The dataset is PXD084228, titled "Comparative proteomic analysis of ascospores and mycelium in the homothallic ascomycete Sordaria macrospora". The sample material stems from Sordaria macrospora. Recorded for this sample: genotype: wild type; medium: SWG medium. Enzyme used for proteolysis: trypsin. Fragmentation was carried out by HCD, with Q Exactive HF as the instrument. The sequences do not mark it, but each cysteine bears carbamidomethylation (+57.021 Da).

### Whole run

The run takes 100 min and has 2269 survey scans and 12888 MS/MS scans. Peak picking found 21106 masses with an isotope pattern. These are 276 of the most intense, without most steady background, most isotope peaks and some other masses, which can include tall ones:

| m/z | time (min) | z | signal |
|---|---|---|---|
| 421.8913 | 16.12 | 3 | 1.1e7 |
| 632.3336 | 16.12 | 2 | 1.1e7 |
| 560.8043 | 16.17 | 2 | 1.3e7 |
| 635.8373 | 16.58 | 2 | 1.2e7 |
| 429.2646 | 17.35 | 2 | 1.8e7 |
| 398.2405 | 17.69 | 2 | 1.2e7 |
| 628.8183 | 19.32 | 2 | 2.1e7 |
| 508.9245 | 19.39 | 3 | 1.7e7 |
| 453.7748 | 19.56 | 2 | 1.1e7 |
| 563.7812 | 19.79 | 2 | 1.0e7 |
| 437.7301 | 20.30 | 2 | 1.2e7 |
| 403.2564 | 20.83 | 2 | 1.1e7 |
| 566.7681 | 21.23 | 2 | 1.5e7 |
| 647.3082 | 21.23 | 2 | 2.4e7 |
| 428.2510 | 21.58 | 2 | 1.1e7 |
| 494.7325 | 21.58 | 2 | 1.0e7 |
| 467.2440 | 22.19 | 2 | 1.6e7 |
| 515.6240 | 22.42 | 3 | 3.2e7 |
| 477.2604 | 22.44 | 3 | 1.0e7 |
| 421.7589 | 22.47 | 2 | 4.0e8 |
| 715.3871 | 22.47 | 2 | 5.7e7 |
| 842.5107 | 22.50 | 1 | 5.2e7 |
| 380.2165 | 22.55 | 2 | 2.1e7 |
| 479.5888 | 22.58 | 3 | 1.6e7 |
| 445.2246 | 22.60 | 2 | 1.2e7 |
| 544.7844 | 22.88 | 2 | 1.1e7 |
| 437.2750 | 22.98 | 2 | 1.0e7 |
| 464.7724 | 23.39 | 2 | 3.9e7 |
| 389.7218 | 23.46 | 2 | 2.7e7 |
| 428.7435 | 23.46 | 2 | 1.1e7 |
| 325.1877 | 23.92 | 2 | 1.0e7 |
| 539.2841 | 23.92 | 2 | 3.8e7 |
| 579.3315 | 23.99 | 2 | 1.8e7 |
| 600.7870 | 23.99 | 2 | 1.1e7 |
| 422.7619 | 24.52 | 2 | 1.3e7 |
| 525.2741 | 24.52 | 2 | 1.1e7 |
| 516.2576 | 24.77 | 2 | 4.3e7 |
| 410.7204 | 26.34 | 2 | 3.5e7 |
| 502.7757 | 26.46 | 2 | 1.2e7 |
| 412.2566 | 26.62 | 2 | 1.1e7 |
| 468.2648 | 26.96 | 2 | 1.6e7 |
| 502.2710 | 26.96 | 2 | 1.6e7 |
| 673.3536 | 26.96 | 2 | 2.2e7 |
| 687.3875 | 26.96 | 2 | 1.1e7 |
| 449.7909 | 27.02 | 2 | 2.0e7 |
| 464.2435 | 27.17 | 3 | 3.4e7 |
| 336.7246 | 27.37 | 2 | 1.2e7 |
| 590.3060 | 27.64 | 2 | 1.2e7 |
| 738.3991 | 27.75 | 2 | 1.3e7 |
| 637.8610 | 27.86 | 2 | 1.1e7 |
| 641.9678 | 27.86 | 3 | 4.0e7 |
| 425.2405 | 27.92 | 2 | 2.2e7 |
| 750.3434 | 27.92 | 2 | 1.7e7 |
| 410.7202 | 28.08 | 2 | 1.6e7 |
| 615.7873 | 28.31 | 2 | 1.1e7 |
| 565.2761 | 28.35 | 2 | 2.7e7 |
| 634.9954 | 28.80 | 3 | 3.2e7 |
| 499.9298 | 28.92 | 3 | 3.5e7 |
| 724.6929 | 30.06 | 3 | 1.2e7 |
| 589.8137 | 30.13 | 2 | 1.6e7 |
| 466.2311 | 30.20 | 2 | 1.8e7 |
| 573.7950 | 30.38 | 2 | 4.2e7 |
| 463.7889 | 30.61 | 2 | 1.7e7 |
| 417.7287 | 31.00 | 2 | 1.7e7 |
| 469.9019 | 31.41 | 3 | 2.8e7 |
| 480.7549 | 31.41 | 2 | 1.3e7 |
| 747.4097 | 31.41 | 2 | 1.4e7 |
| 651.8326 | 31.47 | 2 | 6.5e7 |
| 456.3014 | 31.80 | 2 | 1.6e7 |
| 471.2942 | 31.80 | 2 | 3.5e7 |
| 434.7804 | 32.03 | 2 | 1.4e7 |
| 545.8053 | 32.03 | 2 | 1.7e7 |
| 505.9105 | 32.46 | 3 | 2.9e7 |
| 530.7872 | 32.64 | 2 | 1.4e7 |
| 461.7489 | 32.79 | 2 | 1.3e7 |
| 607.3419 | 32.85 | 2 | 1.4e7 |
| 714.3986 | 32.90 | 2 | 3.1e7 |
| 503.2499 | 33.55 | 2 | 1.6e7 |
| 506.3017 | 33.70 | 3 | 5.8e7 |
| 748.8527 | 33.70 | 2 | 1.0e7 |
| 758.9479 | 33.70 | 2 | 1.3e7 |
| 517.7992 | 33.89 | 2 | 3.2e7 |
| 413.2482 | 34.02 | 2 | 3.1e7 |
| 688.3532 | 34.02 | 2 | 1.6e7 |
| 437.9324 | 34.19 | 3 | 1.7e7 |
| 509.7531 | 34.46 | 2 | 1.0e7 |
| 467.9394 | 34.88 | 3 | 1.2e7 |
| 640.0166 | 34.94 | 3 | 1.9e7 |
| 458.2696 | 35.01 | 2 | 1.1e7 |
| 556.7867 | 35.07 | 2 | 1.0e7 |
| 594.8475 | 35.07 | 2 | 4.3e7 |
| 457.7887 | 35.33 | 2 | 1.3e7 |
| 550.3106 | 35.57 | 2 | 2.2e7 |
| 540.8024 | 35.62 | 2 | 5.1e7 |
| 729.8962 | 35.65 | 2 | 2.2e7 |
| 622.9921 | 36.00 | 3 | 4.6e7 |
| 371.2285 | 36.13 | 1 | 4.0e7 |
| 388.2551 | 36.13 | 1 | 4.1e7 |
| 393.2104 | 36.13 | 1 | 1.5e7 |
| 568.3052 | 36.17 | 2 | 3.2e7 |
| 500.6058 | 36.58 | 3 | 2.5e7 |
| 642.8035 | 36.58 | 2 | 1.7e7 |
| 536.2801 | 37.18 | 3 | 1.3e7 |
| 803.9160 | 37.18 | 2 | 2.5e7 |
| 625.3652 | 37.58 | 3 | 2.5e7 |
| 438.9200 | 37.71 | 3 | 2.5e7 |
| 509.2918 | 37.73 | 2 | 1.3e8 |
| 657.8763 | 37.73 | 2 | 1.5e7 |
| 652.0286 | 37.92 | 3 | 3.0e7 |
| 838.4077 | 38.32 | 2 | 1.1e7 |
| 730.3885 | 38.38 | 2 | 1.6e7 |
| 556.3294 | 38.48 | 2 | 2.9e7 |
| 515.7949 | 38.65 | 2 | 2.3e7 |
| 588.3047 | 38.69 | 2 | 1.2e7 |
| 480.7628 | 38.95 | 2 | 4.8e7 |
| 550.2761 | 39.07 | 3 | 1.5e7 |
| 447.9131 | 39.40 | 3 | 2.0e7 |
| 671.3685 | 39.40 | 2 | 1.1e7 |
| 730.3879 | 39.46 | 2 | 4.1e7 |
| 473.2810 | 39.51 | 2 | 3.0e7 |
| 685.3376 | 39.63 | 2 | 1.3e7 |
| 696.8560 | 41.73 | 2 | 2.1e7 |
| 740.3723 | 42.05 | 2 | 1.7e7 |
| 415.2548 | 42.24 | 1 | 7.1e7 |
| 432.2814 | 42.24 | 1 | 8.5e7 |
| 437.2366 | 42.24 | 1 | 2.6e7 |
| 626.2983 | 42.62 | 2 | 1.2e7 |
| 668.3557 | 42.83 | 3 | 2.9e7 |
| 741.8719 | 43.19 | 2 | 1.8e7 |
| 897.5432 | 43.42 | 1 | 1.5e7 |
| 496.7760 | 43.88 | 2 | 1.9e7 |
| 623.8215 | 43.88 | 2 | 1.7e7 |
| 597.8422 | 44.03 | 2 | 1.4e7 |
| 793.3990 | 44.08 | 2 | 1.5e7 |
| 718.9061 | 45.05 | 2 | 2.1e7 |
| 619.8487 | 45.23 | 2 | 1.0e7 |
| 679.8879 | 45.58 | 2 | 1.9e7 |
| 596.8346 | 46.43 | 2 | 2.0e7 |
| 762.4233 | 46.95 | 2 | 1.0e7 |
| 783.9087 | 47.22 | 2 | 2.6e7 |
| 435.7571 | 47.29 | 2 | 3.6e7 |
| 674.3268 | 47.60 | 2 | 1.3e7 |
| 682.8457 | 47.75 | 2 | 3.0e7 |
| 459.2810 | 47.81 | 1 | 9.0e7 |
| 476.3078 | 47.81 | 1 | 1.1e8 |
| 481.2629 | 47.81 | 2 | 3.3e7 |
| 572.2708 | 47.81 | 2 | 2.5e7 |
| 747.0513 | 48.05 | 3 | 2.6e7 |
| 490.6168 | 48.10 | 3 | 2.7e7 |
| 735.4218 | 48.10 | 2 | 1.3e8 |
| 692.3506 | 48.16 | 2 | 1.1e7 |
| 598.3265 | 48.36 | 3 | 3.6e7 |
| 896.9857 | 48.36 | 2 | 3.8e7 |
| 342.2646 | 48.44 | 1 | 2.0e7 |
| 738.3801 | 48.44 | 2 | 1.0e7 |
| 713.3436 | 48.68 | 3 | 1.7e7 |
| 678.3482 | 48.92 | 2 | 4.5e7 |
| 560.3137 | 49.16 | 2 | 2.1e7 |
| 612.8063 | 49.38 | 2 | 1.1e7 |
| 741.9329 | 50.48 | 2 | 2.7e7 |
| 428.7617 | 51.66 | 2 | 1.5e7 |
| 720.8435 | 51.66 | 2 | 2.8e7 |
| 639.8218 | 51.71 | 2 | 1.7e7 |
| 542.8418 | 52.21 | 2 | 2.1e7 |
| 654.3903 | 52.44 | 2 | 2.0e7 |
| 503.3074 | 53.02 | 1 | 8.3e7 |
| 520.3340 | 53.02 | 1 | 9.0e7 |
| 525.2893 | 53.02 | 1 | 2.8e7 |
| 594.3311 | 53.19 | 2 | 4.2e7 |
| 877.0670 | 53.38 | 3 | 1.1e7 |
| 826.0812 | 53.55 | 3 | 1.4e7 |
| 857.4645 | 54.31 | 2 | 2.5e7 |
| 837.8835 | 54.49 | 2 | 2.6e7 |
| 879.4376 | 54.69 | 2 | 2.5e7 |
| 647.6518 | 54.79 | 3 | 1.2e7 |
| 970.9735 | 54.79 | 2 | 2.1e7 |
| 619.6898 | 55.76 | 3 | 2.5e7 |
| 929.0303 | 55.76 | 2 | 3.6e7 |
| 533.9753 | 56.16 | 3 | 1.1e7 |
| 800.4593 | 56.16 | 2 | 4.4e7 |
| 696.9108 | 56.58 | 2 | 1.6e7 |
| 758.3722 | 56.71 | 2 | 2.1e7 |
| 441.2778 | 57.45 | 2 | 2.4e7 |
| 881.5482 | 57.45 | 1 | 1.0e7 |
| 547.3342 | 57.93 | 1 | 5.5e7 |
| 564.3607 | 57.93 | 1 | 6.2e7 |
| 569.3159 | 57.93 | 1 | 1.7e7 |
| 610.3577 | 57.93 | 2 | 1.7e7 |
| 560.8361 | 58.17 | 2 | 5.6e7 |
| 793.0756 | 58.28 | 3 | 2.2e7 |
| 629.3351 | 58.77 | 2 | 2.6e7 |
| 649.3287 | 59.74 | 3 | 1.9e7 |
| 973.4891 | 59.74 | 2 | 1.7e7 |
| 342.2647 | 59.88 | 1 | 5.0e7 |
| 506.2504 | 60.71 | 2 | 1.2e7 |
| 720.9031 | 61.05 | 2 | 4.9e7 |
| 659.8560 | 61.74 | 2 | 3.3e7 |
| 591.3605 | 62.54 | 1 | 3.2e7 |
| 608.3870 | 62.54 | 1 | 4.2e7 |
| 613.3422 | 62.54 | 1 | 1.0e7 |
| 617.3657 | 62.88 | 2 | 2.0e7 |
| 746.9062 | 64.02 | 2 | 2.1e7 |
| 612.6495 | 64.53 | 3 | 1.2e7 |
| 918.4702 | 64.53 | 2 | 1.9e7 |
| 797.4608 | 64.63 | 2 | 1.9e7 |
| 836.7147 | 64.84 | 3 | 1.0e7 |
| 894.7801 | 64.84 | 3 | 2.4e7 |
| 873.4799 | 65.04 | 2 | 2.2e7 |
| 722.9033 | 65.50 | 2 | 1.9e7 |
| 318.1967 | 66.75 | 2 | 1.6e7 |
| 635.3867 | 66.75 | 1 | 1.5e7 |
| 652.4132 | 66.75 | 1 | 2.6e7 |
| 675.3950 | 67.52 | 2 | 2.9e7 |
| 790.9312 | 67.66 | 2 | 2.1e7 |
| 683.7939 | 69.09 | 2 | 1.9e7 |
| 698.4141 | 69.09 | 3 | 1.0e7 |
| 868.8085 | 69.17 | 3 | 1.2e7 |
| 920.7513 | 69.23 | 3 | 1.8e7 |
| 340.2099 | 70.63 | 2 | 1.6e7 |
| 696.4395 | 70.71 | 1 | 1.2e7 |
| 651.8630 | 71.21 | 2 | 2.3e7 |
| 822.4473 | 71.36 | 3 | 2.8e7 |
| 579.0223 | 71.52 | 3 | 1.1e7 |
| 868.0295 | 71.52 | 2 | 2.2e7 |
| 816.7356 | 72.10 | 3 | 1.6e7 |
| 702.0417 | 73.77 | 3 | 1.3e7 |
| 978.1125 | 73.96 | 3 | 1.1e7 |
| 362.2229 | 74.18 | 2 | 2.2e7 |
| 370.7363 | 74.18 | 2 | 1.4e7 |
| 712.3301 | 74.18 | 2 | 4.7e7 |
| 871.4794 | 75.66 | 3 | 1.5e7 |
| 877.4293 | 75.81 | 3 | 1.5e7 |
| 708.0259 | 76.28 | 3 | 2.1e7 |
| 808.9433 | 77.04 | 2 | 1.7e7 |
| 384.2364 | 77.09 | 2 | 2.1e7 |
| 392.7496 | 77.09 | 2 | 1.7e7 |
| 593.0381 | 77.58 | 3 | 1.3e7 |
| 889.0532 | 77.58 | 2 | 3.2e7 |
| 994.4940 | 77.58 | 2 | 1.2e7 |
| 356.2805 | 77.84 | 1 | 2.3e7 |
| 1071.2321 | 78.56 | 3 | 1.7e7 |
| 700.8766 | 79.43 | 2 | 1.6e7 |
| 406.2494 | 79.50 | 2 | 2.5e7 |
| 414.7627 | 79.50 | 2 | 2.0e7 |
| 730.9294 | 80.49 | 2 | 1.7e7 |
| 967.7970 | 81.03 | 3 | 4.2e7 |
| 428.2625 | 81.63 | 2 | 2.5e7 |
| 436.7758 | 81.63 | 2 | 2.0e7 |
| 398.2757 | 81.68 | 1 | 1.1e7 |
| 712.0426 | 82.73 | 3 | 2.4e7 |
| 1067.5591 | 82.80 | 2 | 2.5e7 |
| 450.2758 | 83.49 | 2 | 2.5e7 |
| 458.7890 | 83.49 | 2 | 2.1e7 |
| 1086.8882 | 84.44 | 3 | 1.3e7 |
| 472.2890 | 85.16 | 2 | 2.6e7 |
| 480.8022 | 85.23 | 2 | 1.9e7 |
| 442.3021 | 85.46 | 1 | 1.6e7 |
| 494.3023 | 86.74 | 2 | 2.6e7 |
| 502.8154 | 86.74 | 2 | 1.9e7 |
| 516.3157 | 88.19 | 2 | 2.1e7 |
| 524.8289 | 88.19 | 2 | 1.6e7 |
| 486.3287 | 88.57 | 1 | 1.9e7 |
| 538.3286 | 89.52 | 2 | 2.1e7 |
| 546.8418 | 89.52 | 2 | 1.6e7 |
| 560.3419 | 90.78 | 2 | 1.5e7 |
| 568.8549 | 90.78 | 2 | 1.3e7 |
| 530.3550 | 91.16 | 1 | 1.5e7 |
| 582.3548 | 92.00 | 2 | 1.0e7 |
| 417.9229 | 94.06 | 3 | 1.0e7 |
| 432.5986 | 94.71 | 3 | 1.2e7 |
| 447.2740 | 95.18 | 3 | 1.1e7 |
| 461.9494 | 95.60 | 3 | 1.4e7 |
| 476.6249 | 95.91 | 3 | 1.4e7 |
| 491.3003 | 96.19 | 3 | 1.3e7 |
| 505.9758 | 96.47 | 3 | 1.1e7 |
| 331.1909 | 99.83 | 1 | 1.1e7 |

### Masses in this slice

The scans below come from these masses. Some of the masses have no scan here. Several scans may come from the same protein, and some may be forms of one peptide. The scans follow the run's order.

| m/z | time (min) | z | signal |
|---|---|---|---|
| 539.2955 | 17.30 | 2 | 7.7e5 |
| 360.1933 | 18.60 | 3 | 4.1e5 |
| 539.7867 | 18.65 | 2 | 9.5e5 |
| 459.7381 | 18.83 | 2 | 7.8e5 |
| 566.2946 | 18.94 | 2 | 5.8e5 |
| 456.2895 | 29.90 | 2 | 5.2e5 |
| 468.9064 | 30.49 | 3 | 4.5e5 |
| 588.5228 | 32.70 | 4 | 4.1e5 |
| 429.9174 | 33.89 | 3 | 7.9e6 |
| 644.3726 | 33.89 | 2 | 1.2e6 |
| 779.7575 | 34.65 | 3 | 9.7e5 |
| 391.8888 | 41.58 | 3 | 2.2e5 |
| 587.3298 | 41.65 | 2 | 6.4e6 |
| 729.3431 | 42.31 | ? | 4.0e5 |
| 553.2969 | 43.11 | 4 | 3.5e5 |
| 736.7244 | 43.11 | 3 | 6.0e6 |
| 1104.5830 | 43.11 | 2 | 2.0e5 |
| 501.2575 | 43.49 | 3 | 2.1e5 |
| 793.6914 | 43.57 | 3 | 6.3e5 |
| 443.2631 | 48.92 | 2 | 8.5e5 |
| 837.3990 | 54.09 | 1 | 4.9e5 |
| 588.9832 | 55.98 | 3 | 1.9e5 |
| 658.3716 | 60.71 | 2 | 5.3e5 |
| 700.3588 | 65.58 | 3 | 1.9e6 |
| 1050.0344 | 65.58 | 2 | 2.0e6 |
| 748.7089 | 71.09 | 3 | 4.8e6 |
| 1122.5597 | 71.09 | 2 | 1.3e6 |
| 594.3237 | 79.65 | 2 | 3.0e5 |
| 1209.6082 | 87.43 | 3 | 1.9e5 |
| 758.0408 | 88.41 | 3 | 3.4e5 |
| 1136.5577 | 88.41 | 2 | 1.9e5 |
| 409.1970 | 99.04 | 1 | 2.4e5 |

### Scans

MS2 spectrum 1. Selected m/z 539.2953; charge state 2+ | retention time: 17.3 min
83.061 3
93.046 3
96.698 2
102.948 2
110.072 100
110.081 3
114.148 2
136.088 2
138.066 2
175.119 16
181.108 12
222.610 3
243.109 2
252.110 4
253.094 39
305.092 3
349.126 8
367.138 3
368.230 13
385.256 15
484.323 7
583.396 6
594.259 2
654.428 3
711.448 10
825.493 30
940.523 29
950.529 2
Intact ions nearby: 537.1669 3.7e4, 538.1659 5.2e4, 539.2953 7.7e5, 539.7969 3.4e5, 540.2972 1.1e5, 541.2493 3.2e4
Fragment annotation: y1 = 175.119, y3 = 385.256, y4 = 484.323, y5 = 583.396, y6 = 654.428, y7 = 711.448, y8 = 825.493, y9 = 940.523, b2 = 253.094, b3 = 367.138, b6 = 594.259, y3-NH3 = 368.230, b3-H2O = 349.126, int. NGA = 243.109, immonium H = 110.072
Sequence: HDNGAVVPLR
Estimated confidence: firm
Not ruled out: none close
From: S-adenosylmethionine synthase (SMACR_04316, A0A8S8ZY57)

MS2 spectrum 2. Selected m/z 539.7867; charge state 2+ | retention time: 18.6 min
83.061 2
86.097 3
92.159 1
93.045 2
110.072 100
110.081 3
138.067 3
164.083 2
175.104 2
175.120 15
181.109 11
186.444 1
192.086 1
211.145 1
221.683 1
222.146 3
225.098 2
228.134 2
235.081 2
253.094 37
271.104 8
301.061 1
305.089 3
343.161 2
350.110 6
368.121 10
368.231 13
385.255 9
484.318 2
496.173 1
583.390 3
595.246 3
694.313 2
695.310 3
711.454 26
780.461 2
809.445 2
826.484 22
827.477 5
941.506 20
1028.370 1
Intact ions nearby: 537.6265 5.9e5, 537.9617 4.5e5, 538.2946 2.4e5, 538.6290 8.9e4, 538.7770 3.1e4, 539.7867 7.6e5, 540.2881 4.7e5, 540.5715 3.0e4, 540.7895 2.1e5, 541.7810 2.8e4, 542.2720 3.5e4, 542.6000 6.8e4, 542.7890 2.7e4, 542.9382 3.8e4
Against scan 1, the neutral mass is about 0.98 Da heavier. The peaks in common include that scan's b2, y1, y3, y4, y5 and y7. Moved by the same mass: scan 1's b3 to 368.121, b6 to 595.246, y8 to 826.484, y9 to 941.506.
Fragment annotation: y1 = 175.120, y3 = 385.255, y4 = 484.318, y5 = 583.390, y7 = 711.454, y8 = 826.484, y9 = 941.506, b2 = 253.094, b3 = 368.121, b5 = 496.173, b6 = 595.246, b7 = 694.313, y3-NH3 = 368.231, y8-NH3 = 809.445, b2-H2O = 235.081, b3-H2O = 350.110, a2 = 225.098, int. PL = 211.145, int. GAV = 228.134, int. N[Deamidated]GAV = 343.161, immonium L/I = 86.097, immonium H = 110.072
Sequence: HDN[Deamidated]GAVVPLR
Estimated confidence: firm
Not ruled out: none close
From: S-adenosylmethionine synthase (SMACR_04316, A0A8S8ZY57)

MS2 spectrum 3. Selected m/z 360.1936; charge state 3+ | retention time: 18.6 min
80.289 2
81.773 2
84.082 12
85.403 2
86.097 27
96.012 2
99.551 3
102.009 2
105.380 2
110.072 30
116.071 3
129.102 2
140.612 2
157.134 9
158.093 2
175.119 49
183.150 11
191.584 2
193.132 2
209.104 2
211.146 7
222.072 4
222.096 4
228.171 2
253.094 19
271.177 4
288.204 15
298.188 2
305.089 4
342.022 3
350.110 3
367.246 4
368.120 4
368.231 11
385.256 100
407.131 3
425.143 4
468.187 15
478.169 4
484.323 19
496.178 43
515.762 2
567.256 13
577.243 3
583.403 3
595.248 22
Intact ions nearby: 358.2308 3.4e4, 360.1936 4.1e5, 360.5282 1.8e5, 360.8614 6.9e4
The same neutral mass as scan 2, in a different charge state and at about the same time. Recurring here: scan 2's b2, b3, b5, b6, y1, y3 and y4.
Fragment annotation: y1 = 175.119, y2 = 288.204, y3 = 385.256, y3²⁺ = 193.132, y4 = 484.323, b2 = 253.094, b3 = 368.120, b4 = 425.143, b5 = 496.178, b6 = 595.248, y1-NH3 = 158.093, y2-NH3 = 271.177, y3-H2O = 367.246, y3-NH3 = 368.231, b3-H2O = 350.110, b4-H2O = 407.131, b5-H2O = 478.169, b6-H2O = 577.243, a5 = 468.187, a6 = 567.256, int. PL-CO = 183.150, int. PL = 211.146, immonium L/I = 86.097, immonium H = 110.072
Sequence: HDN[Deamidated]GAVVPLR
Estimated confidence: firm
Not ruled out: none close
From: S-adenosylmethionine synthase (SMACR_04316, A0A8S8ZY57)

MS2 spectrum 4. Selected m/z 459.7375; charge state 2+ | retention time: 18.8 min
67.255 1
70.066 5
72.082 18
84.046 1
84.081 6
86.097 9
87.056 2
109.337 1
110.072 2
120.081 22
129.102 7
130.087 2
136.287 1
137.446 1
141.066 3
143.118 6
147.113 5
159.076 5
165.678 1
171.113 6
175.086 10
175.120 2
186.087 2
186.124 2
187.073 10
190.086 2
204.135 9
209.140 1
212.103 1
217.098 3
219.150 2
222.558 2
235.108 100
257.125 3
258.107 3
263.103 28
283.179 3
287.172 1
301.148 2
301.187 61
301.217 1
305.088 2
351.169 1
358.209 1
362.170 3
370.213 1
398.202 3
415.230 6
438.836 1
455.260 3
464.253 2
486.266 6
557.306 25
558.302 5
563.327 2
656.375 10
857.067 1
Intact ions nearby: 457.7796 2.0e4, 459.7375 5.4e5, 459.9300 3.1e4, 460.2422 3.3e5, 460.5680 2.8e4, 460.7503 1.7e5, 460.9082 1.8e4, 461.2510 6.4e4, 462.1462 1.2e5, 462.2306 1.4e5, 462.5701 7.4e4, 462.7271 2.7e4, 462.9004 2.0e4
Fragment annotation: y1 = 147.113, y2 = 204.135, y3 = 301.187, y4 = 415.230, y5 = 486.266, y6 = 557.306, y7 = 656.375, b2 = 263.103, b3 = 362.170, y1-H2O = 129.102, y1-NH3 = 130.087, y2-H2O = 186.124, y3-H2O = 283.179, y4-NH3 = 398.202, a2 = 235.108, int. VA-CO = 143.118, int. VA = 171.113, int. AN = 186.087, int. NP = 212.103, int. AAN = 257.125, immonium P = 70.066, immonium V = 72.082, immonium K-NH3 = 84.081, immonium N = 87.056, immonium F = 120.081
Sequence: DFVAANPGK
Estimated confidence: firm
Not ruled out: none close
From: Malate dehydrogenase (SMACR_08400, A0A8S8ZBS2)
Probable second peptide in the scan: GEAVVLM[Oxidation]GK (2+), giving b2 = 187.073, b3 = 258.107, y3 = 351.169, y4 = 464.253, y5 = 563.327

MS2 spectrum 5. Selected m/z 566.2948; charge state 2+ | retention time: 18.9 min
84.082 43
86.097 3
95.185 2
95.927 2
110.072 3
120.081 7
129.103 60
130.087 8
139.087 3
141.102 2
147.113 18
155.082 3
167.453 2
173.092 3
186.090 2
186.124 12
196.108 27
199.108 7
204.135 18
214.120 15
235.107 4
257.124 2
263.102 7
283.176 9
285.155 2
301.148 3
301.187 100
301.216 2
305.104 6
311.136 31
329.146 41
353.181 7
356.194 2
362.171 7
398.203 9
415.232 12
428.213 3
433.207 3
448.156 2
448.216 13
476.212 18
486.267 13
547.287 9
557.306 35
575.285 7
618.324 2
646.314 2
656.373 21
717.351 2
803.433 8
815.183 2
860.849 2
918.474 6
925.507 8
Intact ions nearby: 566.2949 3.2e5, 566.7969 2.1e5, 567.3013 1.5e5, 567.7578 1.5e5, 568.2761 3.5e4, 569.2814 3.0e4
Compared with scan 4, the neutral mass is about 213.11 Da heavier. Shared peaks include that scan's y1, y2, y3, y4, y5, y6 and y7. Moved by the same mass: scan 4's b2 to 476.212 (b4 here), b3 to 575.285 (b5 here).
Fragment annotation: y1 = 147.113, y2 = 204.135, y3 = 301.187, y4 = 415.232, y5 = 486.267, y6 = 557.306, y7 = 656.373, y8 = 803.433, y9 = 918.474, b2 = 214.120, b3 = 329.146, b4 = 476.212, b5 = 575.285, b6 = 646.314, b7 = 717.351, y1-H2O = 129.103, y1-NH3 = 130.087, y3-H2O = 283.176, y4-NH3 = 398.203, b2-H2O = 196.108, b3-H2O = 311.136, a2 = 186.124, a3 = 301.148, a4 = 448.216, a5 = 547.287, a6 = 618.324, int. PG = 155.082, int. AN = 186.090, int. DF-CO = 235.107, int. AAN = 257.124, int. DF = 263.102, int. VAAN = 356.194, int. DFV = 362.171, int. DFVA = 433.207, immonium K-NH3 = 84.082, immonium F = 120.081
Sequence: [Formyl]-GKDFVAANPGK
Estimated confidence: good
Not ruled out: none close
From: Malate dehydrogenase (SMACR_08400, A0A8S8ZBS2)

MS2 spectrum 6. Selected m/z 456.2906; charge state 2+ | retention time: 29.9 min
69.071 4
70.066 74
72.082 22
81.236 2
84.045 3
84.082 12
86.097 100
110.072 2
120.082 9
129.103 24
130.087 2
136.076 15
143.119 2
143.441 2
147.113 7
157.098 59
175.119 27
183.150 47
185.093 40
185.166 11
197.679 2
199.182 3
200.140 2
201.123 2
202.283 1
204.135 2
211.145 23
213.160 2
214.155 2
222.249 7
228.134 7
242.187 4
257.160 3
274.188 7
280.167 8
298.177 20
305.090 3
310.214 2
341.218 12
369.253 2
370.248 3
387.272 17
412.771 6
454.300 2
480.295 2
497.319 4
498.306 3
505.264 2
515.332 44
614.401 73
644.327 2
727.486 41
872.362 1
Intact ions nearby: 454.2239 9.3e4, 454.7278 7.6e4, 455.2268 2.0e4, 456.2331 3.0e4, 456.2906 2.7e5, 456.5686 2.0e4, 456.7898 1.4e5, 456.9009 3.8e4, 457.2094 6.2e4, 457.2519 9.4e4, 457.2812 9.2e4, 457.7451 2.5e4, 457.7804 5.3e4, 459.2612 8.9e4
Fragment annotation: y1 = 175.119, y2 = 274.188, y3 = 387.272, y4 = 515.332, y5 = 614.401, y6 = 727.486, y7²⁺ = 412.771, b2 = 185.093, b3 = 298.177, y2-NH3 = 257.160, y3-NH3 = 370.248, y4-H2O = 497.319, y4-NH3 = 498.306, b3-H2O = 280.167, a2 = 157.098, int. PI-CO = 183.150, int. IV-CO = 185.166, int. VQ-CO = 200.140, int. PI = 211.145, int. IV = 213.160, int. VQ = 228.134, int. PIV = 310.214, int. IVQ = 341.218, int. IVQL = 454.300, immonium P = 70.066, immonium V = 72.082, immonium Q-NH3 = 84.045, immonium L/I = 86.097
Sequence: SPIVQLVR
Estimated confidence: firm
Not ruled out: none close
From: Ornithine aminotransferase (SMACR_02234, A0A8S8ZBE3)

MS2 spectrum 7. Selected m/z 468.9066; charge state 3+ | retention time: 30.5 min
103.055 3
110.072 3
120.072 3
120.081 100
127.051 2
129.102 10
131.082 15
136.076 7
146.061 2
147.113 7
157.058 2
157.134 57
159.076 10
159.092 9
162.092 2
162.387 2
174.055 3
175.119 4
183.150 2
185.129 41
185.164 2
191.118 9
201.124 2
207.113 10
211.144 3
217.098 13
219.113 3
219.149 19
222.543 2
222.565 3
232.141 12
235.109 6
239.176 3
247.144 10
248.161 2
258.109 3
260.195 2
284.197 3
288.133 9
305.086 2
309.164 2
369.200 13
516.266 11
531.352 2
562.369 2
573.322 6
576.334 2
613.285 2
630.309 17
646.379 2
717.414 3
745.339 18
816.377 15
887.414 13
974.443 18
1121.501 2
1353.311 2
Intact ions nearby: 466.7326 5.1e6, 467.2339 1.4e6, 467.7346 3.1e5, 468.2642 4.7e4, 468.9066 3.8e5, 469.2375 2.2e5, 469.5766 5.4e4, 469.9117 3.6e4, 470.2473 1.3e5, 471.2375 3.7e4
Fragment annotation: y1 = 175.119, y2 = 232.141, y3 = 369.200, y4 = 516.266, y5 = 630.309, y6 = 745.339, y7 = 816.377, y8 = 887.414, y9 = 974.443, b2 = 185.129, b3 = 284.197, y5-NH3 = 613.285, a2 = 157.134, int. SA-CO = 131.082, int. SA = 159.076, int. FS-CO = 207.113, int. FS-H2O = 217.098, int. VF-CO = 219.149, int. FS = 235.109, int. VF = 247.144, int. AAD = 258.109, immonium H = 110.072, immonium F = 120.081
Sequence: ALVFSAADNFHGR
Estimated confidence: firm
Not ruled out: none close
From: Ornithine aminotransferase (SMACR_02234, A0A8S8ZBE3)

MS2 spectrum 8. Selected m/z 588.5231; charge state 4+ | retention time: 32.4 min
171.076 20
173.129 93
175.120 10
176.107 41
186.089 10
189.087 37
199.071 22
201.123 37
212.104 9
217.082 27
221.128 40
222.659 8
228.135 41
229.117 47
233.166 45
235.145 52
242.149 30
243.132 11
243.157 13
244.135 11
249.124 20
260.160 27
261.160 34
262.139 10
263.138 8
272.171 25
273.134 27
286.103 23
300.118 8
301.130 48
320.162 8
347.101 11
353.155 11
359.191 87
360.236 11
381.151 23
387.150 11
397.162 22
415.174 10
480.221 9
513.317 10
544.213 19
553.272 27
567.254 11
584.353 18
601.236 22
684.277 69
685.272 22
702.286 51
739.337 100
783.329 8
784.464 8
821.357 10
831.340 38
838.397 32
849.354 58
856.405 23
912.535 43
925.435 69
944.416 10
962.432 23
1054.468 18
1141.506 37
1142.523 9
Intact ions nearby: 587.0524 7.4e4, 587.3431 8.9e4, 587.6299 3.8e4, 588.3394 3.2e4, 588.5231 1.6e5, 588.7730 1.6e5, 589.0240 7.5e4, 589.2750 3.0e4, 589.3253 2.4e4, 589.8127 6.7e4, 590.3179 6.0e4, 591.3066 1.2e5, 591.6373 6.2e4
Fragment annotation: y2 = 262.139, y3 = 359.191, y5 = 553.272, y7 = 739.337, y8 = 838.397, y9 = 925.435, y10 = 1054.468, y11 = 1141.506, b2 = 301.130, b3 = 415.174, b4 = 544.213, b5 = 601.236, b6 = 702.286, b7 = 849.354, b8 = 962.432, b3-H2O = 397.162, b6-H2O = 684.277, b7-H2O = 831.340, b8-H2O = 944.416, a2 = 273.134, a7 = 821.357, int. TS-H2O = 171.076, int. TS = 189.087, int. SE-H2O = 199.071, int. SE = 217.082, int. TF-CO = 221.128, int. FL-CO = 233.166, int. TF = 249.124, int. FL = 261.160, int. GEGH = 381.151
Sequence: HYNEGTFLFTSESVGEGHPDK
Estimated confidence: firm
Not ruled out: none close
From: S-adenosylmethionine synthase (SMACR_04316, A0A8S8ZY57)

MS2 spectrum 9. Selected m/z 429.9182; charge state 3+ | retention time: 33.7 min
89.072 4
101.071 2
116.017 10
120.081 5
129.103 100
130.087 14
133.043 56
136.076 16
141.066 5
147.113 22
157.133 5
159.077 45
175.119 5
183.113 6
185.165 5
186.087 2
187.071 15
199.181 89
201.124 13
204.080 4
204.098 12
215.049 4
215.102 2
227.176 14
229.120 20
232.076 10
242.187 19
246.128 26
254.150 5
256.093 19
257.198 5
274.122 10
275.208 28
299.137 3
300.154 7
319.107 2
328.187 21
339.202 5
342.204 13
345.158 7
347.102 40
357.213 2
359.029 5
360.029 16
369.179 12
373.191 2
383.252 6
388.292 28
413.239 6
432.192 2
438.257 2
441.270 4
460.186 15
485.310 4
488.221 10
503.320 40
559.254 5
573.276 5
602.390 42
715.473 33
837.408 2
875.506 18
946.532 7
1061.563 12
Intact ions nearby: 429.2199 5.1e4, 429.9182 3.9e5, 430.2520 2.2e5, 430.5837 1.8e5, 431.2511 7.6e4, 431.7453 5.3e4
Fragment annotation: y1 = 147.113, y2 = 275.208, y3 = 388.292, y4 = 503.320, y5 = 602.390, y6 = 715.473, y7 = 875.506, y7²⁺ = 438.257, y8 = 946.532, y9 = 1061.563, b2 = 227.176, b3 = 342.204, b4 = 413.239, b5 = 573.276, y1-H2O = 129.103, y1-NH3 = 130.087, y2-H2O = 257.198, y4-H2O = 485.310, a2 = 199.181, int. IDA = 300.154, int. LVD = 328.187, int. ACL = 345.158, int. DAC = 347.102, int. DLK = 357.213, int. CLV = 373.191, int. LVDL = 441.270, int. IDAC = 460.186, int. CLVD = 488.221, immonium C(cam) = 133.043
Sequence: LIDACLVDLKK
Estimated confidence: firm
Not ruled out: none close
From: Malate dehydrogenase (SMACR_08400, A0A8S8ZBS2)

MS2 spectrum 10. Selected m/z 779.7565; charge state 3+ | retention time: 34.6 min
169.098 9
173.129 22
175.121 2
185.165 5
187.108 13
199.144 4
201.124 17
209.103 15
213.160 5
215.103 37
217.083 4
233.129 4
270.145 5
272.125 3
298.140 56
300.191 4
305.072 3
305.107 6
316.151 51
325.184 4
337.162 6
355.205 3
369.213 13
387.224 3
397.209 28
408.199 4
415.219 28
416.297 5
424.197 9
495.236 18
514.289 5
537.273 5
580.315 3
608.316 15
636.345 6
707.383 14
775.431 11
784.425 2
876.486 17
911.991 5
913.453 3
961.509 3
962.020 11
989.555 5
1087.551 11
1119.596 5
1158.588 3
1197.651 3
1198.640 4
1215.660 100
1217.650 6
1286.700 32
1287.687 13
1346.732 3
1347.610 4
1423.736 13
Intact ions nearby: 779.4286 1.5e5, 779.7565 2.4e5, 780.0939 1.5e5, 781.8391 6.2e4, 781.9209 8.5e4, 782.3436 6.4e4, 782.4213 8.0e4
Fragment annotation: y3 = 416.297, y6 = 775.431, y7 = 876.486, y8 = 989.555, y10 = 1215.660, y11 = 1286.700, y12 = 1423.736, y16²⁺ = 911.991, y17²⁺ = 961.509, b2 = 215.103, b3 = 316.151, b4 = 415.219, b5 = 514.289, y10-H2O = 1197.651, y10-NH3 = 1198.640, b3-H2O = 298.140, b4-H2O = 397.209, a2 = 187.108, a4 = 387.224, int. AP = 169.098, int. TV-CO = 173.129, int. VI-CO = 185.165, int. VV = 199.144, int. TV = 201.124, int. HA = 209.103, int. VI = 213.160, int. DT = 217.083, int. TVV = 300.191, int. AQH = 337.162, int. AQHA = 408.199, int. SAQH = 424.197
Sequence: VDTVVISAQHAPEITTEELRK picked at isotope +1
Estimated confidence: firm
Not ruled out: none close
From: S-adenosylmethionine synthase (SMACR_04316, A0A8S8ZY57)

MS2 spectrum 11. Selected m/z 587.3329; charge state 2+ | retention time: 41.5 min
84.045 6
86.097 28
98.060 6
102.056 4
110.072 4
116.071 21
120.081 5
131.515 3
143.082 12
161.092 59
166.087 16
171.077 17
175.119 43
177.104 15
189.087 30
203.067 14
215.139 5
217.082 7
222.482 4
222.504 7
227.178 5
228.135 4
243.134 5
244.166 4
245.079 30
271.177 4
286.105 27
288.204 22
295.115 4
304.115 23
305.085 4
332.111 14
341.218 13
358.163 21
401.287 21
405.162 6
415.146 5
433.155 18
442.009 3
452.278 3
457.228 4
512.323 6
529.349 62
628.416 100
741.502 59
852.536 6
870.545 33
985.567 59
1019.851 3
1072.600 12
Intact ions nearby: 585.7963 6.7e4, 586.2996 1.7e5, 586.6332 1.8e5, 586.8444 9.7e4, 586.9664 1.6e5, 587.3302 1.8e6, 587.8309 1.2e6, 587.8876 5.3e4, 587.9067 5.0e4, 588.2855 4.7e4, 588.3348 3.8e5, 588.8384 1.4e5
Fragment annotation: y1 = 175.119, y2 = 288.204, y3 = 401.287, y4 = 529.349, y5 = 628.416, y6 = 741.502, y7 = 870.545, y8 = 985.567, y9 = 1072.600, b2 = 189.087, b3 = 304.115, b4 = 433.155, y2-NH3 = 271.177, y4-NH3 = 512.323, y7-H2O = 852.536, b2-H2O = 171.077, b3-H2O = 286.105, b4-H2O = 415.146, a2 = 161.092, a4 = 405.162, int. SD = 203.067, int. EL-CO = 215.139, int. DE-CO = 217.082, int. II = 227.178, int. VQ = 228.135, int. EL = 243.134, int. DE = 245.079, int. SDE = 332.111, int. LVQ = 341.218, int. DEL = 358.163, int. DELV = 457.228, immonium E-H2O = 84.045, immonium L/I = 86.097, immonium E = 102.056
Sequence: TSDELVQIIR
Estimated confidence: firm
Not ruled out: none close
From: S-adenosylmethionine synthase (SMACR_04316, A0A8S8ZY57)

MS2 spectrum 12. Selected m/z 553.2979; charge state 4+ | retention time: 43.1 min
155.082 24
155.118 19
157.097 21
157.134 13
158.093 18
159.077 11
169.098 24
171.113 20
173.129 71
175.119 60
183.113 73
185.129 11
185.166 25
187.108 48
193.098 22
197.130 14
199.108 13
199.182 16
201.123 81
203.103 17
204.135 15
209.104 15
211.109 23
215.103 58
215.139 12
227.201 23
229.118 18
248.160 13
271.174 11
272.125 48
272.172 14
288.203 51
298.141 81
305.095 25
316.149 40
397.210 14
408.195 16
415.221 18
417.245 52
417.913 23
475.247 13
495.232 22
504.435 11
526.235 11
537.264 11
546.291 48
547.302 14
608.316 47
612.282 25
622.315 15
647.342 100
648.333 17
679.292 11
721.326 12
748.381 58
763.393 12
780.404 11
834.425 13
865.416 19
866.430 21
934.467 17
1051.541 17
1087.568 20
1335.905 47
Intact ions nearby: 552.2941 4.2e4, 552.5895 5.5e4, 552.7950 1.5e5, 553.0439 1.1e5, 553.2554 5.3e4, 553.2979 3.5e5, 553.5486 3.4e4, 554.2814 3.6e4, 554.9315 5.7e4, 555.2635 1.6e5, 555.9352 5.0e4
Fragment annotation: y1 = 175.119, y2 = 288.203, y3 = 417.245, y4 = 546.291, y5 = 647.342, y6 = 748.381, y9 = 1087.568, y11²⁺ = 648.333, y12³⁺ = 475.247, b2 = 215.103, b3 = 316.149, b4 = 415.221, y1-NH3 = 158.093, y2-NH3 = 271.174, b3-H2O = 298.141, b4-H2O = 397.210, a2 = 187.108, int. SA = 159.077, int. AP = 169.098, int. TV-CO = 173.129, int. TV-H2O = 183.113, int. IT-H2O = 197.130, int. TV = 201.123, int. TT = 203.103, int. HA = 209.104, int. IT = 215.139
Sequence: VDTVVISAQHAPEITTEELR picked at isotope +2
Estimated confidence: firm
Not ruled out: none close
From: S-adenosylmethionine synthase (SMACR_04316, A0A8S8ZY57)

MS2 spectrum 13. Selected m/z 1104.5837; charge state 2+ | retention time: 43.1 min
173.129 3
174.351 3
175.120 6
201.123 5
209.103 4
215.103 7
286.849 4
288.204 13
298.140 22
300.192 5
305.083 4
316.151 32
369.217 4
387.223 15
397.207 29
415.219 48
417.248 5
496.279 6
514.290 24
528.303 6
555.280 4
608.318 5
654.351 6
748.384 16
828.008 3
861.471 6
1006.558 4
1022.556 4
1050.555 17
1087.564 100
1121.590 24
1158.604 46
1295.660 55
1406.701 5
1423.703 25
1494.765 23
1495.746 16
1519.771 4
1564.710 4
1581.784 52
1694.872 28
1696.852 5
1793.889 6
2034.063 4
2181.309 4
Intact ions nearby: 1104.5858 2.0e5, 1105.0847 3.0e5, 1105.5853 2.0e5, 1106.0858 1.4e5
Fragment annotation: y1 = 175.120, y2 = 288.204, y3 = 417.248, y6 = 748.384, y7 = 861.471, y9 = 1087.564, y10 = 1158.604, y11 = 1295.660, y12 = 1423.703, y13 = 1494.765, y14 = 1581.784, y15 = 1694.872, b2 = 215.103, b3 = 316.151, b4 = 415.219, b5 = 514.290, b10 = 1050.555, b11 = 1121.590, b19 = 2034.063, y12-NH3 = 1406.701, b3-H2O = 298.140, b4-H2O = 397.207, b5-H2O = 496.279, a4 = 387.223, int. TV-CO = 173.129, int. TV = 201.123, int. HA = 209.103, int. TVV = 300.192
Sequence: VDTVVISAQHAPEITTEELR
Estimated confidence: firm
Not ruled out: none close
From: S-adenosylmethionine synthase (SMACR_04316, A0A8S8ZY57)

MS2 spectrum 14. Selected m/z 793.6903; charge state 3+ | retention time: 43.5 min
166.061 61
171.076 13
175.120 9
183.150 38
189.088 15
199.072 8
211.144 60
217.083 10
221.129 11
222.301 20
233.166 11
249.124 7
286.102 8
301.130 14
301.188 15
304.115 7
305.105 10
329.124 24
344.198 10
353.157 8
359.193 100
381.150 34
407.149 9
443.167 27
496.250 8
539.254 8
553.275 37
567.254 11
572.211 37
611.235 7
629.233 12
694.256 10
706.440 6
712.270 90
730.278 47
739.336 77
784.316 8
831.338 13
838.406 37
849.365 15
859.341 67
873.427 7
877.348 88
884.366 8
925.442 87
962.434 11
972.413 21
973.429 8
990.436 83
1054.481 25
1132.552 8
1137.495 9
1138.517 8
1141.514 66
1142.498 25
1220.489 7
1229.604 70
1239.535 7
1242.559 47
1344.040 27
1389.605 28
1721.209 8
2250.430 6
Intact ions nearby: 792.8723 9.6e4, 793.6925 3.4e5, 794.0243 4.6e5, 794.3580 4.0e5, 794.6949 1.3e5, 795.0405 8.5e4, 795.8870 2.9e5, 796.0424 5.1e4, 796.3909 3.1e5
Against scan 8, the neutral mass is about 27.99 Da heavier. Recurring here: scan 8's y3, y5, y7, y8, y9, y10 and y11. Moved by the same mass: scan 8's b2 to 329.124, b3 to 443.167, b4 to 572.211, b5 to 629.233, b6 to 730.278.
Fragment annotation: y3 = 359.193, y4 = 496.250, y5 = 553.275, y7 = 739.336, y8 = 838.406, y9 = 925.442, y10 = 1054.481, y11 = 1141.514, y12 = 1242.559, b1 = 166.061, b2 = 329.124, b3 = 443.167, b4 = 572.211, b5 = 629.233, b6 = 730.278, b7 = 877.348, b8 = 990.436, b9 = 1137.495, b6-H2O = 712.270, b7-H2O = 859.341, b8-H2O = 972.413, a2 = 301.130, a8 = 962.434, int. TS-H2O = 171.076, int. TS = 189.088, int. SE-H2O = 199.072, int. SE = 217.083, int. TF-CO = 221.129, int. TF = 249.124, int. SES-H2O = 286.102, int. SES = 304.115, int. GEGH = 381.150
Sequence: [Formyl]-HYNEGTFLFTSESVGEGHPDK
Estimated confidence: good
Not ruled out: none close
From: S-adenosylmethionine synthase (SMACR_04316, A0A8S8ZY57)

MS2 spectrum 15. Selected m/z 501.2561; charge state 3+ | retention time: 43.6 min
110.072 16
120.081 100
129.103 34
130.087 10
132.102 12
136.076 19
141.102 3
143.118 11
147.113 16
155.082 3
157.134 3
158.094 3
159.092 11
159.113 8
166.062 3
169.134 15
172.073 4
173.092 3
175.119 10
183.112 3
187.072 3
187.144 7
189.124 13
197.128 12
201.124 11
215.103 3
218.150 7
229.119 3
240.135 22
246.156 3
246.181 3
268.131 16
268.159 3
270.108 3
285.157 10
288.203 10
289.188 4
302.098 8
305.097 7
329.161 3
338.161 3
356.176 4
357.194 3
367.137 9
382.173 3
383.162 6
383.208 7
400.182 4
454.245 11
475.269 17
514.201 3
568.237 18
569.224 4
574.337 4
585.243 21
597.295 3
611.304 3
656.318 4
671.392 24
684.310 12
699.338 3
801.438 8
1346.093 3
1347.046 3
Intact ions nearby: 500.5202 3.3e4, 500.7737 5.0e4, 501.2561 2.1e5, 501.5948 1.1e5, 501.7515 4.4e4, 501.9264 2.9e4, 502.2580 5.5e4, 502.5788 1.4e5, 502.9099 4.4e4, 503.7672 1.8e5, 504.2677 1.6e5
Fragment annotation: y1 = 147.113, y2 = 218.150, y3 = 289.188, y4 = 475.269, y5 = 574.337, y6 = 671.392, b3 = 356.176, b5 = 585.243, b6 = 684.310, y1-H2O = 129.103, y1-NH3 = 130.087, y2-NH3 = 201.124, y7-NH3 = 801.438, b3-H2O = 338.161, a6 = 656.318, int. PV-CO = 169.134, int. PV = 197.128, int. DV = 215.103, int. WAA = 329.161, int. VWA = 357.194, int. HND = 367.137, int. PVW = 383.208, int. PVWA = 454.245, immonium H = 110.072, immonium F = 120.081, immonium W = 159.092
Sequence: AFHNDVFPVWAAK
Estimated confidence: good
Not ruled out: none close
From: Ornithine aminotransferase (SMACR_02234, A0A8S8ZBE3)

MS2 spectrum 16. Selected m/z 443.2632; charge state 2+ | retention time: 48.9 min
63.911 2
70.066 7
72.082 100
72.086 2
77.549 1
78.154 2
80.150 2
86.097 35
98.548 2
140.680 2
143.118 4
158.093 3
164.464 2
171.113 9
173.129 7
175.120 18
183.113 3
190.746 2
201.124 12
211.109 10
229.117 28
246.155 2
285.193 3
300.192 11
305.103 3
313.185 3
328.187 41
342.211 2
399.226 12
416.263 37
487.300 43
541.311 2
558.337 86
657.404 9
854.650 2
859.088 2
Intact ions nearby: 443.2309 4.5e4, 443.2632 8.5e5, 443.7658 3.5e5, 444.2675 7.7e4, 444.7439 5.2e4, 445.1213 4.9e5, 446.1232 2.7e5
Fragment annotation: y1 = 175.120, y2 = 246.155, y4 = 416.263, y5 = 487.300, y6 = 558.337, y7 = 657.404, b2 = 229.117, b3 = 328.187, b4 = 399.226, y1-NH3 = 158.093, y3-NH3 = 342.211, y6-NH3 = 541.311, b2-H2O = 211.109, a2 = 201.124, a3 = 300.192, int. VA-CO = 143.118, int. VA = 171.113, int. AAGL = 313.185, immonium V = 72.082, immonium L/I = 86.097
Sequence: [Formyl]-SLVAAGLAR
Estimated confidence: good
Not ruled out: none close
From: S-adenosylmethionine synthase (SMACR_04316, A0A8S8ZY57)

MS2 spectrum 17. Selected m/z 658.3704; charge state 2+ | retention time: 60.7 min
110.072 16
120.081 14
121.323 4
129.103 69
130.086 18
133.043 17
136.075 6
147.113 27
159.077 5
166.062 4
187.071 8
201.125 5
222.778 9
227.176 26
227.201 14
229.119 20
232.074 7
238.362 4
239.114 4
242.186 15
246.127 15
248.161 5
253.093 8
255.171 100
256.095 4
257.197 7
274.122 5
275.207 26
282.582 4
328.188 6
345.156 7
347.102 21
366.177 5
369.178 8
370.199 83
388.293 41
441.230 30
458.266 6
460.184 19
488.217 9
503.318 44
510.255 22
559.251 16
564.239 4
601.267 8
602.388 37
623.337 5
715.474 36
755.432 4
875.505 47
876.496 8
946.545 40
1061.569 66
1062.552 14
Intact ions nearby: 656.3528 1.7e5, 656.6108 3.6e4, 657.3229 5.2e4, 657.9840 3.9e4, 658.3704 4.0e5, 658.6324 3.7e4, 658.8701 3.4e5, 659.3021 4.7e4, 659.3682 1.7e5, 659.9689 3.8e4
Against scan 9, the neutral mass is about 27.99 Da heavier. Recurring here: scan 9's y2, y3, y4, y5, y6, y7, y8 and y9. Shifted by that mass: scan 9's b2 to 255.171, b3 to 370.199, b5 to 601.267.
Fragment annotation: y1 = 147.113, y2 = 275.207, y3 = 388.293, y4 = 503.318, y5 = 602.388, y6 = 715.474, y7 = 875.505, y8 = 946.545, y9 = 1061.569, b2 = 255.171, b3 = 370.199, b5 = 601.267, y1-H2O = 129.103, y1-NH3 = 130.086, y2-H2O = 257.197, a2 = 227.176, int. DA-CO = 159.077, int. DA = 187.071, int. ID-CO = 201.125, int. ID = 229.119, int. AC = 232.074, int. LK = 242.186, int. CL-CO = 246.127, int. CL = 274.122, int. LVD = 328.188, int. DAC = 347.102, int. IDAC = 460.184, int. CLVD = 488.217, immonium C(cam) = 133.043
Sequence: [Formyl]-LIDACLVDLKK
Estimated confidence: good
Not ruled out: none close
From: Malate dehydrogenase (SMACR_08400, A0A8S8ZBS2)

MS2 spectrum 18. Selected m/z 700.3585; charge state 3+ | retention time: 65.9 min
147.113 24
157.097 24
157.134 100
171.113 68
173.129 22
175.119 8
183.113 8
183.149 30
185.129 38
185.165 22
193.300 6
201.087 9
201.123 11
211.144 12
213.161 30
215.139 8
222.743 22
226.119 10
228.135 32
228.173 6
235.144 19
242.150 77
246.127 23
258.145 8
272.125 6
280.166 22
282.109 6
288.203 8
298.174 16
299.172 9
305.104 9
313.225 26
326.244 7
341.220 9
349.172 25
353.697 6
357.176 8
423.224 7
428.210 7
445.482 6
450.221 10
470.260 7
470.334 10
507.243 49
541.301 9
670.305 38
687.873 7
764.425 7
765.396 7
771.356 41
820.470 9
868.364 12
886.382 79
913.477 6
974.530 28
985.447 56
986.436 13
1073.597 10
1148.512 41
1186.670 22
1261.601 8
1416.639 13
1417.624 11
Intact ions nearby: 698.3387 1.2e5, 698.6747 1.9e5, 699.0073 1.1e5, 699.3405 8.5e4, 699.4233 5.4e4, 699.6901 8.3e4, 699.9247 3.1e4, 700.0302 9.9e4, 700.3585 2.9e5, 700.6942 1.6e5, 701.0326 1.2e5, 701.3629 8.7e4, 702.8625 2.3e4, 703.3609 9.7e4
Fragment annotation: y1 = 147.113, y3 = 349.172, y4 = 450.221, y5 = 507.243, y6 = 670.305, y7 = 771.356, y8 = 886.382, y9 = 985.447, y10 = 1148.512, y11 = 1261.601, b2 = 185.129, b3 = 242.150, b4 = 341.220, b6 = 541.301, y8-H2O = 868.364, a2 = 157.134, a4 = 313.225, int. GV = 157.097, int. IG = 171.113, int. LS-CO = 173.129, int. LS-H2O = 183.113, int. PL-CO = 183.149, int. AE = 201.087, int. LS = 201.123, int. PL = 211.144, int. GVA = 228.135, int. PLS-H2O = 280.166, int. PLS = 298.174, int. GVAE = 357.176
Sequence: AIGVAEPLSIYVDTYGTSDK
Estimated confidence: firm
Not ruled out: none close
From: S-adenosylmethionine synthase (SMACR_04316, A0A8S8ZY57)

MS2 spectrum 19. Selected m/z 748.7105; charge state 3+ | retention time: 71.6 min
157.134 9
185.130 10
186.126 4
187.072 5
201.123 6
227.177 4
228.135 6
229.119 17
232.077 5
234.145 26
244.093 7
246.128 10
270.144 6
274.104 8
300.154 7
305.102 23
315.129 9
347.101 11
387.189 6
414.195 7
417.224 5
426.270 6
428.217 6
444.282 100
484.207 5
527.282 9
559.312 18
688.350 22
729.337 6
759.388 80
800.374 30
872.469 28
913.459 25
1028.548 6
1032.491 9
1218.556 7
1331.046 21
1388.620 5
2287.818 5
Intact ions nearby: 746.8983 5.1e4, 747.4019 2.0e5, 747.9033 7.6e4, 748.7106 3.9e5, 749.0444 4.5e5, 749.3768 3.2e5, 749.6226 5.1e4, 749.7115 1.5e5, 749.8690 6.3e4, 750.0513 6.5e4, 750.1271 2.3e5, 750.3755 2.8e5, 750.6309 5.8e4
Fragment annotation: y2 = 234.145, y4 = 444.282, y5 = 559.312, y6 = 688.350, y7 = 759.388, y8 = 872.469, y9 = 1032.491, y11 = 1218.556, b2 = 185.130, b3 = 300.154, b4 = 428.217, b5 = 527.282, b7 = 729.337, b8 = 800.374, b9 = 913.459, y4-H2O = 426.270, a2 = 157.134, int. AD = 187.072, int. LS = 201.123, int. IL = 227.177, int. QV = 228.135, int. LD = 229.119, int. AC = 232.077, int. DQ = 244.093, int. SDA = 274.104, int. ADQ = 315.129, int. DAC = 347.101, int. SDAI = 387.189, int. ADQV = 414.195
Sequence: IADQVSDAILDACLAEDPLSK
Estimated confidence: firm
Not ruled out: none close
From: S-adenosylmethionine synthase (SMACR_04316, A0A8S8ZY57)

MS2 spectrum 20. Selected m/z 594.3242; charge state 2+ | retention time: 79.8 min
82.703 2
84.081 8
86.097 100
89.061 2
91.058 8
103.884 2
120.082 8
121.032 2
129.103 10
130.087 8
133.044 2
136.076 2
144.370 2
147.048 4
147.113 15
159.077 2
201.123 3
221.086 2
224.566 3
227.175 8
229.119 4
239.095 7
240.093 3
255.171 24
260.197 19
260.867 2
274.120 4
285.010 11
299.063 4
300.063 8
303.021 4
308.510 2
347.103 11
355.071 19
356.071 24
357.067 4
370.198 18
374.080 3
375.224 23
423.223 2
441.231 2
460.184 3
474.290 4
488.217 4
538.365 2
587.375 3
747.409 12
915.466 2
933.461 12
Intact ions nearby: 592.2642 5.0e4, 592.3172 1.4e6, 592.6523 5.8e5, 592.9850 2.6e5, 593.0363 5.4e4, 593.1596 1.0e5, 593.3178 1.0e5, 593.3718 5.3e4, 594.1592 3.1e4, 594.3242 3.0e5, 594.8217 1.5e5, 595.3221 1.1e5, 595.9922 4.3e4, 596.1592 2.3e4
Compared with scan 17, the neutral mass is about 128.09 Da lighter. The peaks in common include that scan's b2, b3 and y1. Shifted by that mass: that scan's y3 to 260.197 (y2 here), y4 to 375.224 (y3 here), y5 to 474.290 (y4 here), y6 to 587.375 (y5 here), y7 to 747.409 (y6 here).
Fragment annotation: y1 = 147.113, y2 = 260.197, y3 = 375.224, y4 = 474.290, y5 = 587.375, y6 = 747.409, y8 = 933.461, b2 = 255.171, b3 = 370.198, b4 = 441.231, y1-H2O = 129.103, y1-NH3 = 130.087, y8-H2O = 915.466, b4-H2O = 423.223, a2 = 227.175, int. ID-CO = 201.123, int. ID = 229.119, int. CL = 274.120, int. DAC = 347.103, int. IDAC = 460.184, int. CLVD = 488.217, immonium K-NH3 = 84.081, immonium L/I = 86.097, immonium C(cam) = 133.044
Sequence: [Formyl]-LIDACLVDLK
Estimated confidence: fair
Not ruled out: none close
From: Malate dehydrogenase (SMACR_08400, A0A8S8ZBS2), if the peptide is right

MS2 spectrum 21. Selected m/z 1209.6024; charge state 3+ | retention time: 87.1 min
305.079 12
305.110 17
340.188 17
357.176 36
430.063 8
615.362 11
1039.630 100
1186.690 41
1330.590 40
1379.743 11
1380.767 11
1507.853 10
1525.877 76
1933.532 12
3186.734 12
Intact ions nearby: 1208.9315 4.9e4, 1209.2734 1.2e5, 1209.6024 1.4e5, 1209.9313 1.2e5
Fragment annotation: y5 = 615.362, y9 = 1039.630, y10 = 1186.690, y13 = 1525.877, b3 = 357.176, y13-H2O = 1507.853, int. PEL = 340.188
Sequence: LENLGAGDQGIM[Oxidation]FGYATDETPELFPLTLLFAHK picked at isotope +2
Estimated confidence: tentative
Not ruled out: LENLGAGDQ[Deamidated]GIM[Oxidation]FGYATDETPELFPLTLLFAHK picked at isotope +1 (speculative)
The extra dalton could be deamidation or an isotope peak.
From: S-adenosylmethionine synthase (SMACR_04316, A0A8S8ZY57), if the peptide is right

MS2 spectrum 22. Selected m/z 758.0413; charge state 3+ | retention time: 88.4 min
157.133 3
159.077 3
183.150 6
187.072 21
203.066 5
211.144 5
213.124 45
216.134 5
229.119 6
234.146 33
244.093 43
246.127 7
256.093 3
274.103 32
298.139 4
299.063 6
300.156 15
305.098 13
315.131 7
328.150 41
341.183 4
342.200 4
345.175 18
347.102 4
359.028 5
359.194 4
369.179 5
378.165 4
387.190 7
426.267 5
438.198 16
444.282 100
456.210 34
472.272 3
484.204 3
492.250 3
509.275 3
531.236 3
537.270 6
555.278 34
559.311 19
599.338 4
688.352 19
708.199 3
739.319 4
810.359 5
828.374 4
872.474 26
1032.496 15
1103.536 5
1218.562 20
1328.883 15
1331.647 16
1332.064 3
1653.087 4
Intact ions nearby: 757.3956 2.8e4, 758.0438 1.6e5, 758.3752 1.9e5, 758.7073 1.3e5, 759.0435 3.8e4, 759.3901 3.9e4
Compared with scan 19, the neutral mass is about 27.99 Da heavier. Recurring here: that scan's y2, y4, y5, y6, y8, y9 and y11. Shifted by that mass: that scan's b2 to 213.124, b3 to 328.150, b4 to 456.210, b5 to 555.278, b8 to 828.374.
Fragment annotation: y2 = 234.146, y4 = 444.282, y5 = 559.311, y6 = 688.352, y8 = 872.474, y9 = 1032.496, y10 = 1103.536, y11 = 1218.562, y12 = 1331.647, b2 = 213.124, b3 = 328.150, b4 = 456.210, b5 = 555.278, b8 = 828.374, y2-H2O = 216.134, y4-H2O = 426.267, b4-H2O = 438.198, b5-H2O = 537.270, b7-H2O = 739.319, b8-H2O = 810.359, a3 = 300.156, int. AD-CO = 159.077, int. PL-CO = 183.150, int. AD = 187.072, int. SD = 203.066, int. PL = 211.144, int. LD = 229.119, int. DQ = 244.093, int. SDA-H2O = 256.093, int. SDA = 274.103, int. ADQ = 315.131, int. DAC = 347.102, int. SDAI = 387.190
Sequence: [Formyl]-IADQVSDAILDACLAEDPLSK
Estimated confidence: good
Not ruled out: none close
From: S-adenosylmethionine synthase (SMACR_04316, A0A8S8ZY57)

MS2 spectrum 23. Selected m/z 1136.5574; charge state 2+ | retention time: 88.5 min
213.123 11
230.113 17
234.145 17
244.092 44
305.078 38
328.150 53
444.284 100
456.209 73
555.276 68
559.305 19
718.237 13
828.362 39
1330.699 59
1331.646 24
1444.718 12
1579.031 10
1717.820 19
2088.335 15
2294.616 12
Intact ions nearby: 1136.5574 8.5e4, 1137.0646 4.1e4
Fragment annotation: y2 = 234.145, y4 = 444.284, y5 = 559.305, y12 = 1331.646, y13 = 1444.718, y16 = 1717.820, b2 = 213.123, b3 = 328.150, b4 = 456.209, b5 = 555.276, b8 = 828.362, int. DQ = 244.092
Sequence: [Formyl]-IADQVSDAILDACLAEDPLSK
Estimated confidence: tentative
Not ruled out: none close
From: S-adenosylmethionine synthase (SMACR_04316, A0A8S8ZY57), if the peptide is right

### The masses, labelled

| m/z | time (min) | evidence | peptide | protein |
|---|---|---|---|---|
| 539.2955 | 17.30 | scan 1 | HDNGAVVPLR | S-adenosylmethionine synthase (A0A8S8ZY57) |
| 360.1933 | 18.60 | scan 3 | HDN[Deamidated]GAVVPLR | S-adenosylmethionine synthase (A0A8S8ZY57) |
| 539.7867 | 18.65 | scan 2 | HDN[Deamidated]GAVVPLR | S-adenosylmethionine synthase (A0A8S8ZY57) |
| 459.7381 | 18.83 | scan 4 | DFVAANPGK | Malate dehydrogenase (A0A8S8ZBS2) |
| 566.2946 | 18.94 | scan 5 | [Formyl]-GKDFVAANPGK | Malate dehydrogenase (A0A8S8ZBS2) |
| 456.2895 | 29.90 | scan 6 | SPIVQLVR | Ornithine aminotransferase (A0A8S8ZBE3) |
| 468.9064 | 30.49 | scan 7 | ALVFSAADNFHGR | Ornithine aminotransferase (A0A8S8ZBE3) |
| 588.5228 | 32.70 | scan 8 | HYNEGTFLFTSESVGEGHPDK | S-adenosylmethionine synthase (A0A8S8ZY57) |
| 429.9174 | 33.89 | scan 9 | LIDACLVDLKK | Malate dehydrogenase (A0A8S8ZBS2) |
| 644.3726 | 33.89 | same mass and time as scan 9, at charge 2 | LIDACLVDLKK | Malate dehydrogenase (A0A8S8ZBS2) |
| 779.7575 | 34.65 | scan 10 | VDTVVISAQHAPEITTEELRK picked at isotope +1 | S-adenosylmethionine synthase (A0A8S8ZY57) |
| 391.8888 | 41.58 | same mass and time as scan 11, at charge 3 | TSDELVQIIR | S-adenosylmethionine synthase (A0A8S8ZY57) |
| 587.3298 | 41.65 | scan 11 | TSDELVQIIR | S-adenosylmethionine synthase (A0A8S8ZY57) |
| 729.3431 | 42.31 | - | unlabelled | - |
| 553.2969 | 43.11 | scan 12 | VDTVVISAQHAPEITTEELR picked at isotope +2 | S-adenosylmethionine synthase (A0A8S8ZY57) |
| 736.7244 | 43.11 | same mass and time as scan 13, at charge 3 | VDTVVISAQHAPEITTEELR | S-adenosylmethionine synthase (A0A8S8ZY57) |
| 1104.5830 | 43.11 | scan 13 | VDTVVISAQHAPEITTEELR | S-adenosylmethionine synthase (A0A8S8ZY57) |
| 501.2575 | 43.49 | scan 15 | AFHNDVFPVWAAK | Ornithine aminotransferase (A0A8S8ZBE3) |
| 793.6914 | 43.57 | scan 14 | [Formyl]-HYNEGTFLFTSESVGEGHPDK | S-adenosylmethionine synthase (A0A8S8ZY57) |
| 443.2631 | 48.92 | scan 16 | [Formyl]-SLVAAGLAR | S-adenosylmethionine synthase (A0A8S8ZY57) |
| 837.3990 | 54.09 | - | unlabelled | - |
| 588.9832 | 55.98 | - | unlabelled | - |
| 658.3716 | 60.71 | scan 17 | [Formyl]-LIDACLVDLKK | Malate dehydrogenase (A0A8S8ZBS2) |
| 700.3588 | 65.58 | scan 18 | AIGVAEPLSIYVDTYGTSDK | S-adenosylmethionine synthase (A0A8S8ZY57) |
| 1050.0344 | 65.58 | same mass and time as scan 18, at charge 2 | AIGVAEPLSIYVDTYGTSDK | S-adenosylmethionine synthase (A0A8S8ZY57) |
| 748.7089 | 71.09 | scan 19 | IADQVSDAILDACLAEDPLSK | S-adenosylmethionine synthase (A0A8S8ZY57) |
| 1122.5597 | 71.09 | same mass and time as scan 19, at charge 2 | IADQVSDAILDACLAEDPLSK | S-adenosylmethionine synthase (A0A8S8ZY57) |
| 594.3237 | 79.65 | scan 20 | [Formyl]-LIDACLVDLK (uncertain) | Malate dehydrogenase (A0A8S8ZBS2), if the peptide is right |
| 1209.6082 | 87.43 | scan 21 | LENLGAGDQGIM[Oxidation]FGYATDETPELFPLTLLFAHK picked at isotope +2 (only a guess) | S-adenosylmethionine synthase (A0A8S8ZY57), if the peptide is right |
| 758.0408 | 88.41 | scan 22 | [Formyl]-IADQVSDAILDACLAEDPLSK | S-adenosylmethionine synthase (A0A8S8ZY57) |
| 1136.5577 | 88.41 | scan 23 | [Formyl]-IADQVSDAILDACLAEDPLSK (only a guess) | S-adenosylmethionine synthase (A0A8S8ZY57), if the peptide is right |
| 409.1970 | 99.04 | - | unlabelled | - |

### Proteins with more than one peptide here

- Scans 1, 2, 3, 8, 10, 11, 12, 13, 14, 16, 18, 19 and 22: 8 peptides of S-adenosylmethionine synthase (SMACR_04316, A0A8S8ZY57). These scans cover residues 11-52, 189-219, 303-311 and 320-349 of its 395 residues. Scans 21 and 23 may belong here too.
- Scans 4, 5, 9 and 17: 3 peptides of Malate dehydrogenase (SMACR_08400, A0A8S8ZBS2). These scans cover residues 310-320 and 325-335 of its 335 residues. Scan 20 may belong here too.
- Scans 6, 7 and 15: 3 peptides of Ornithine aminotransferase (SMACR_02234, A0A8S8ZBE3). These scans cover residues 106-118, 160-172 and 367-374 of its 452 residues.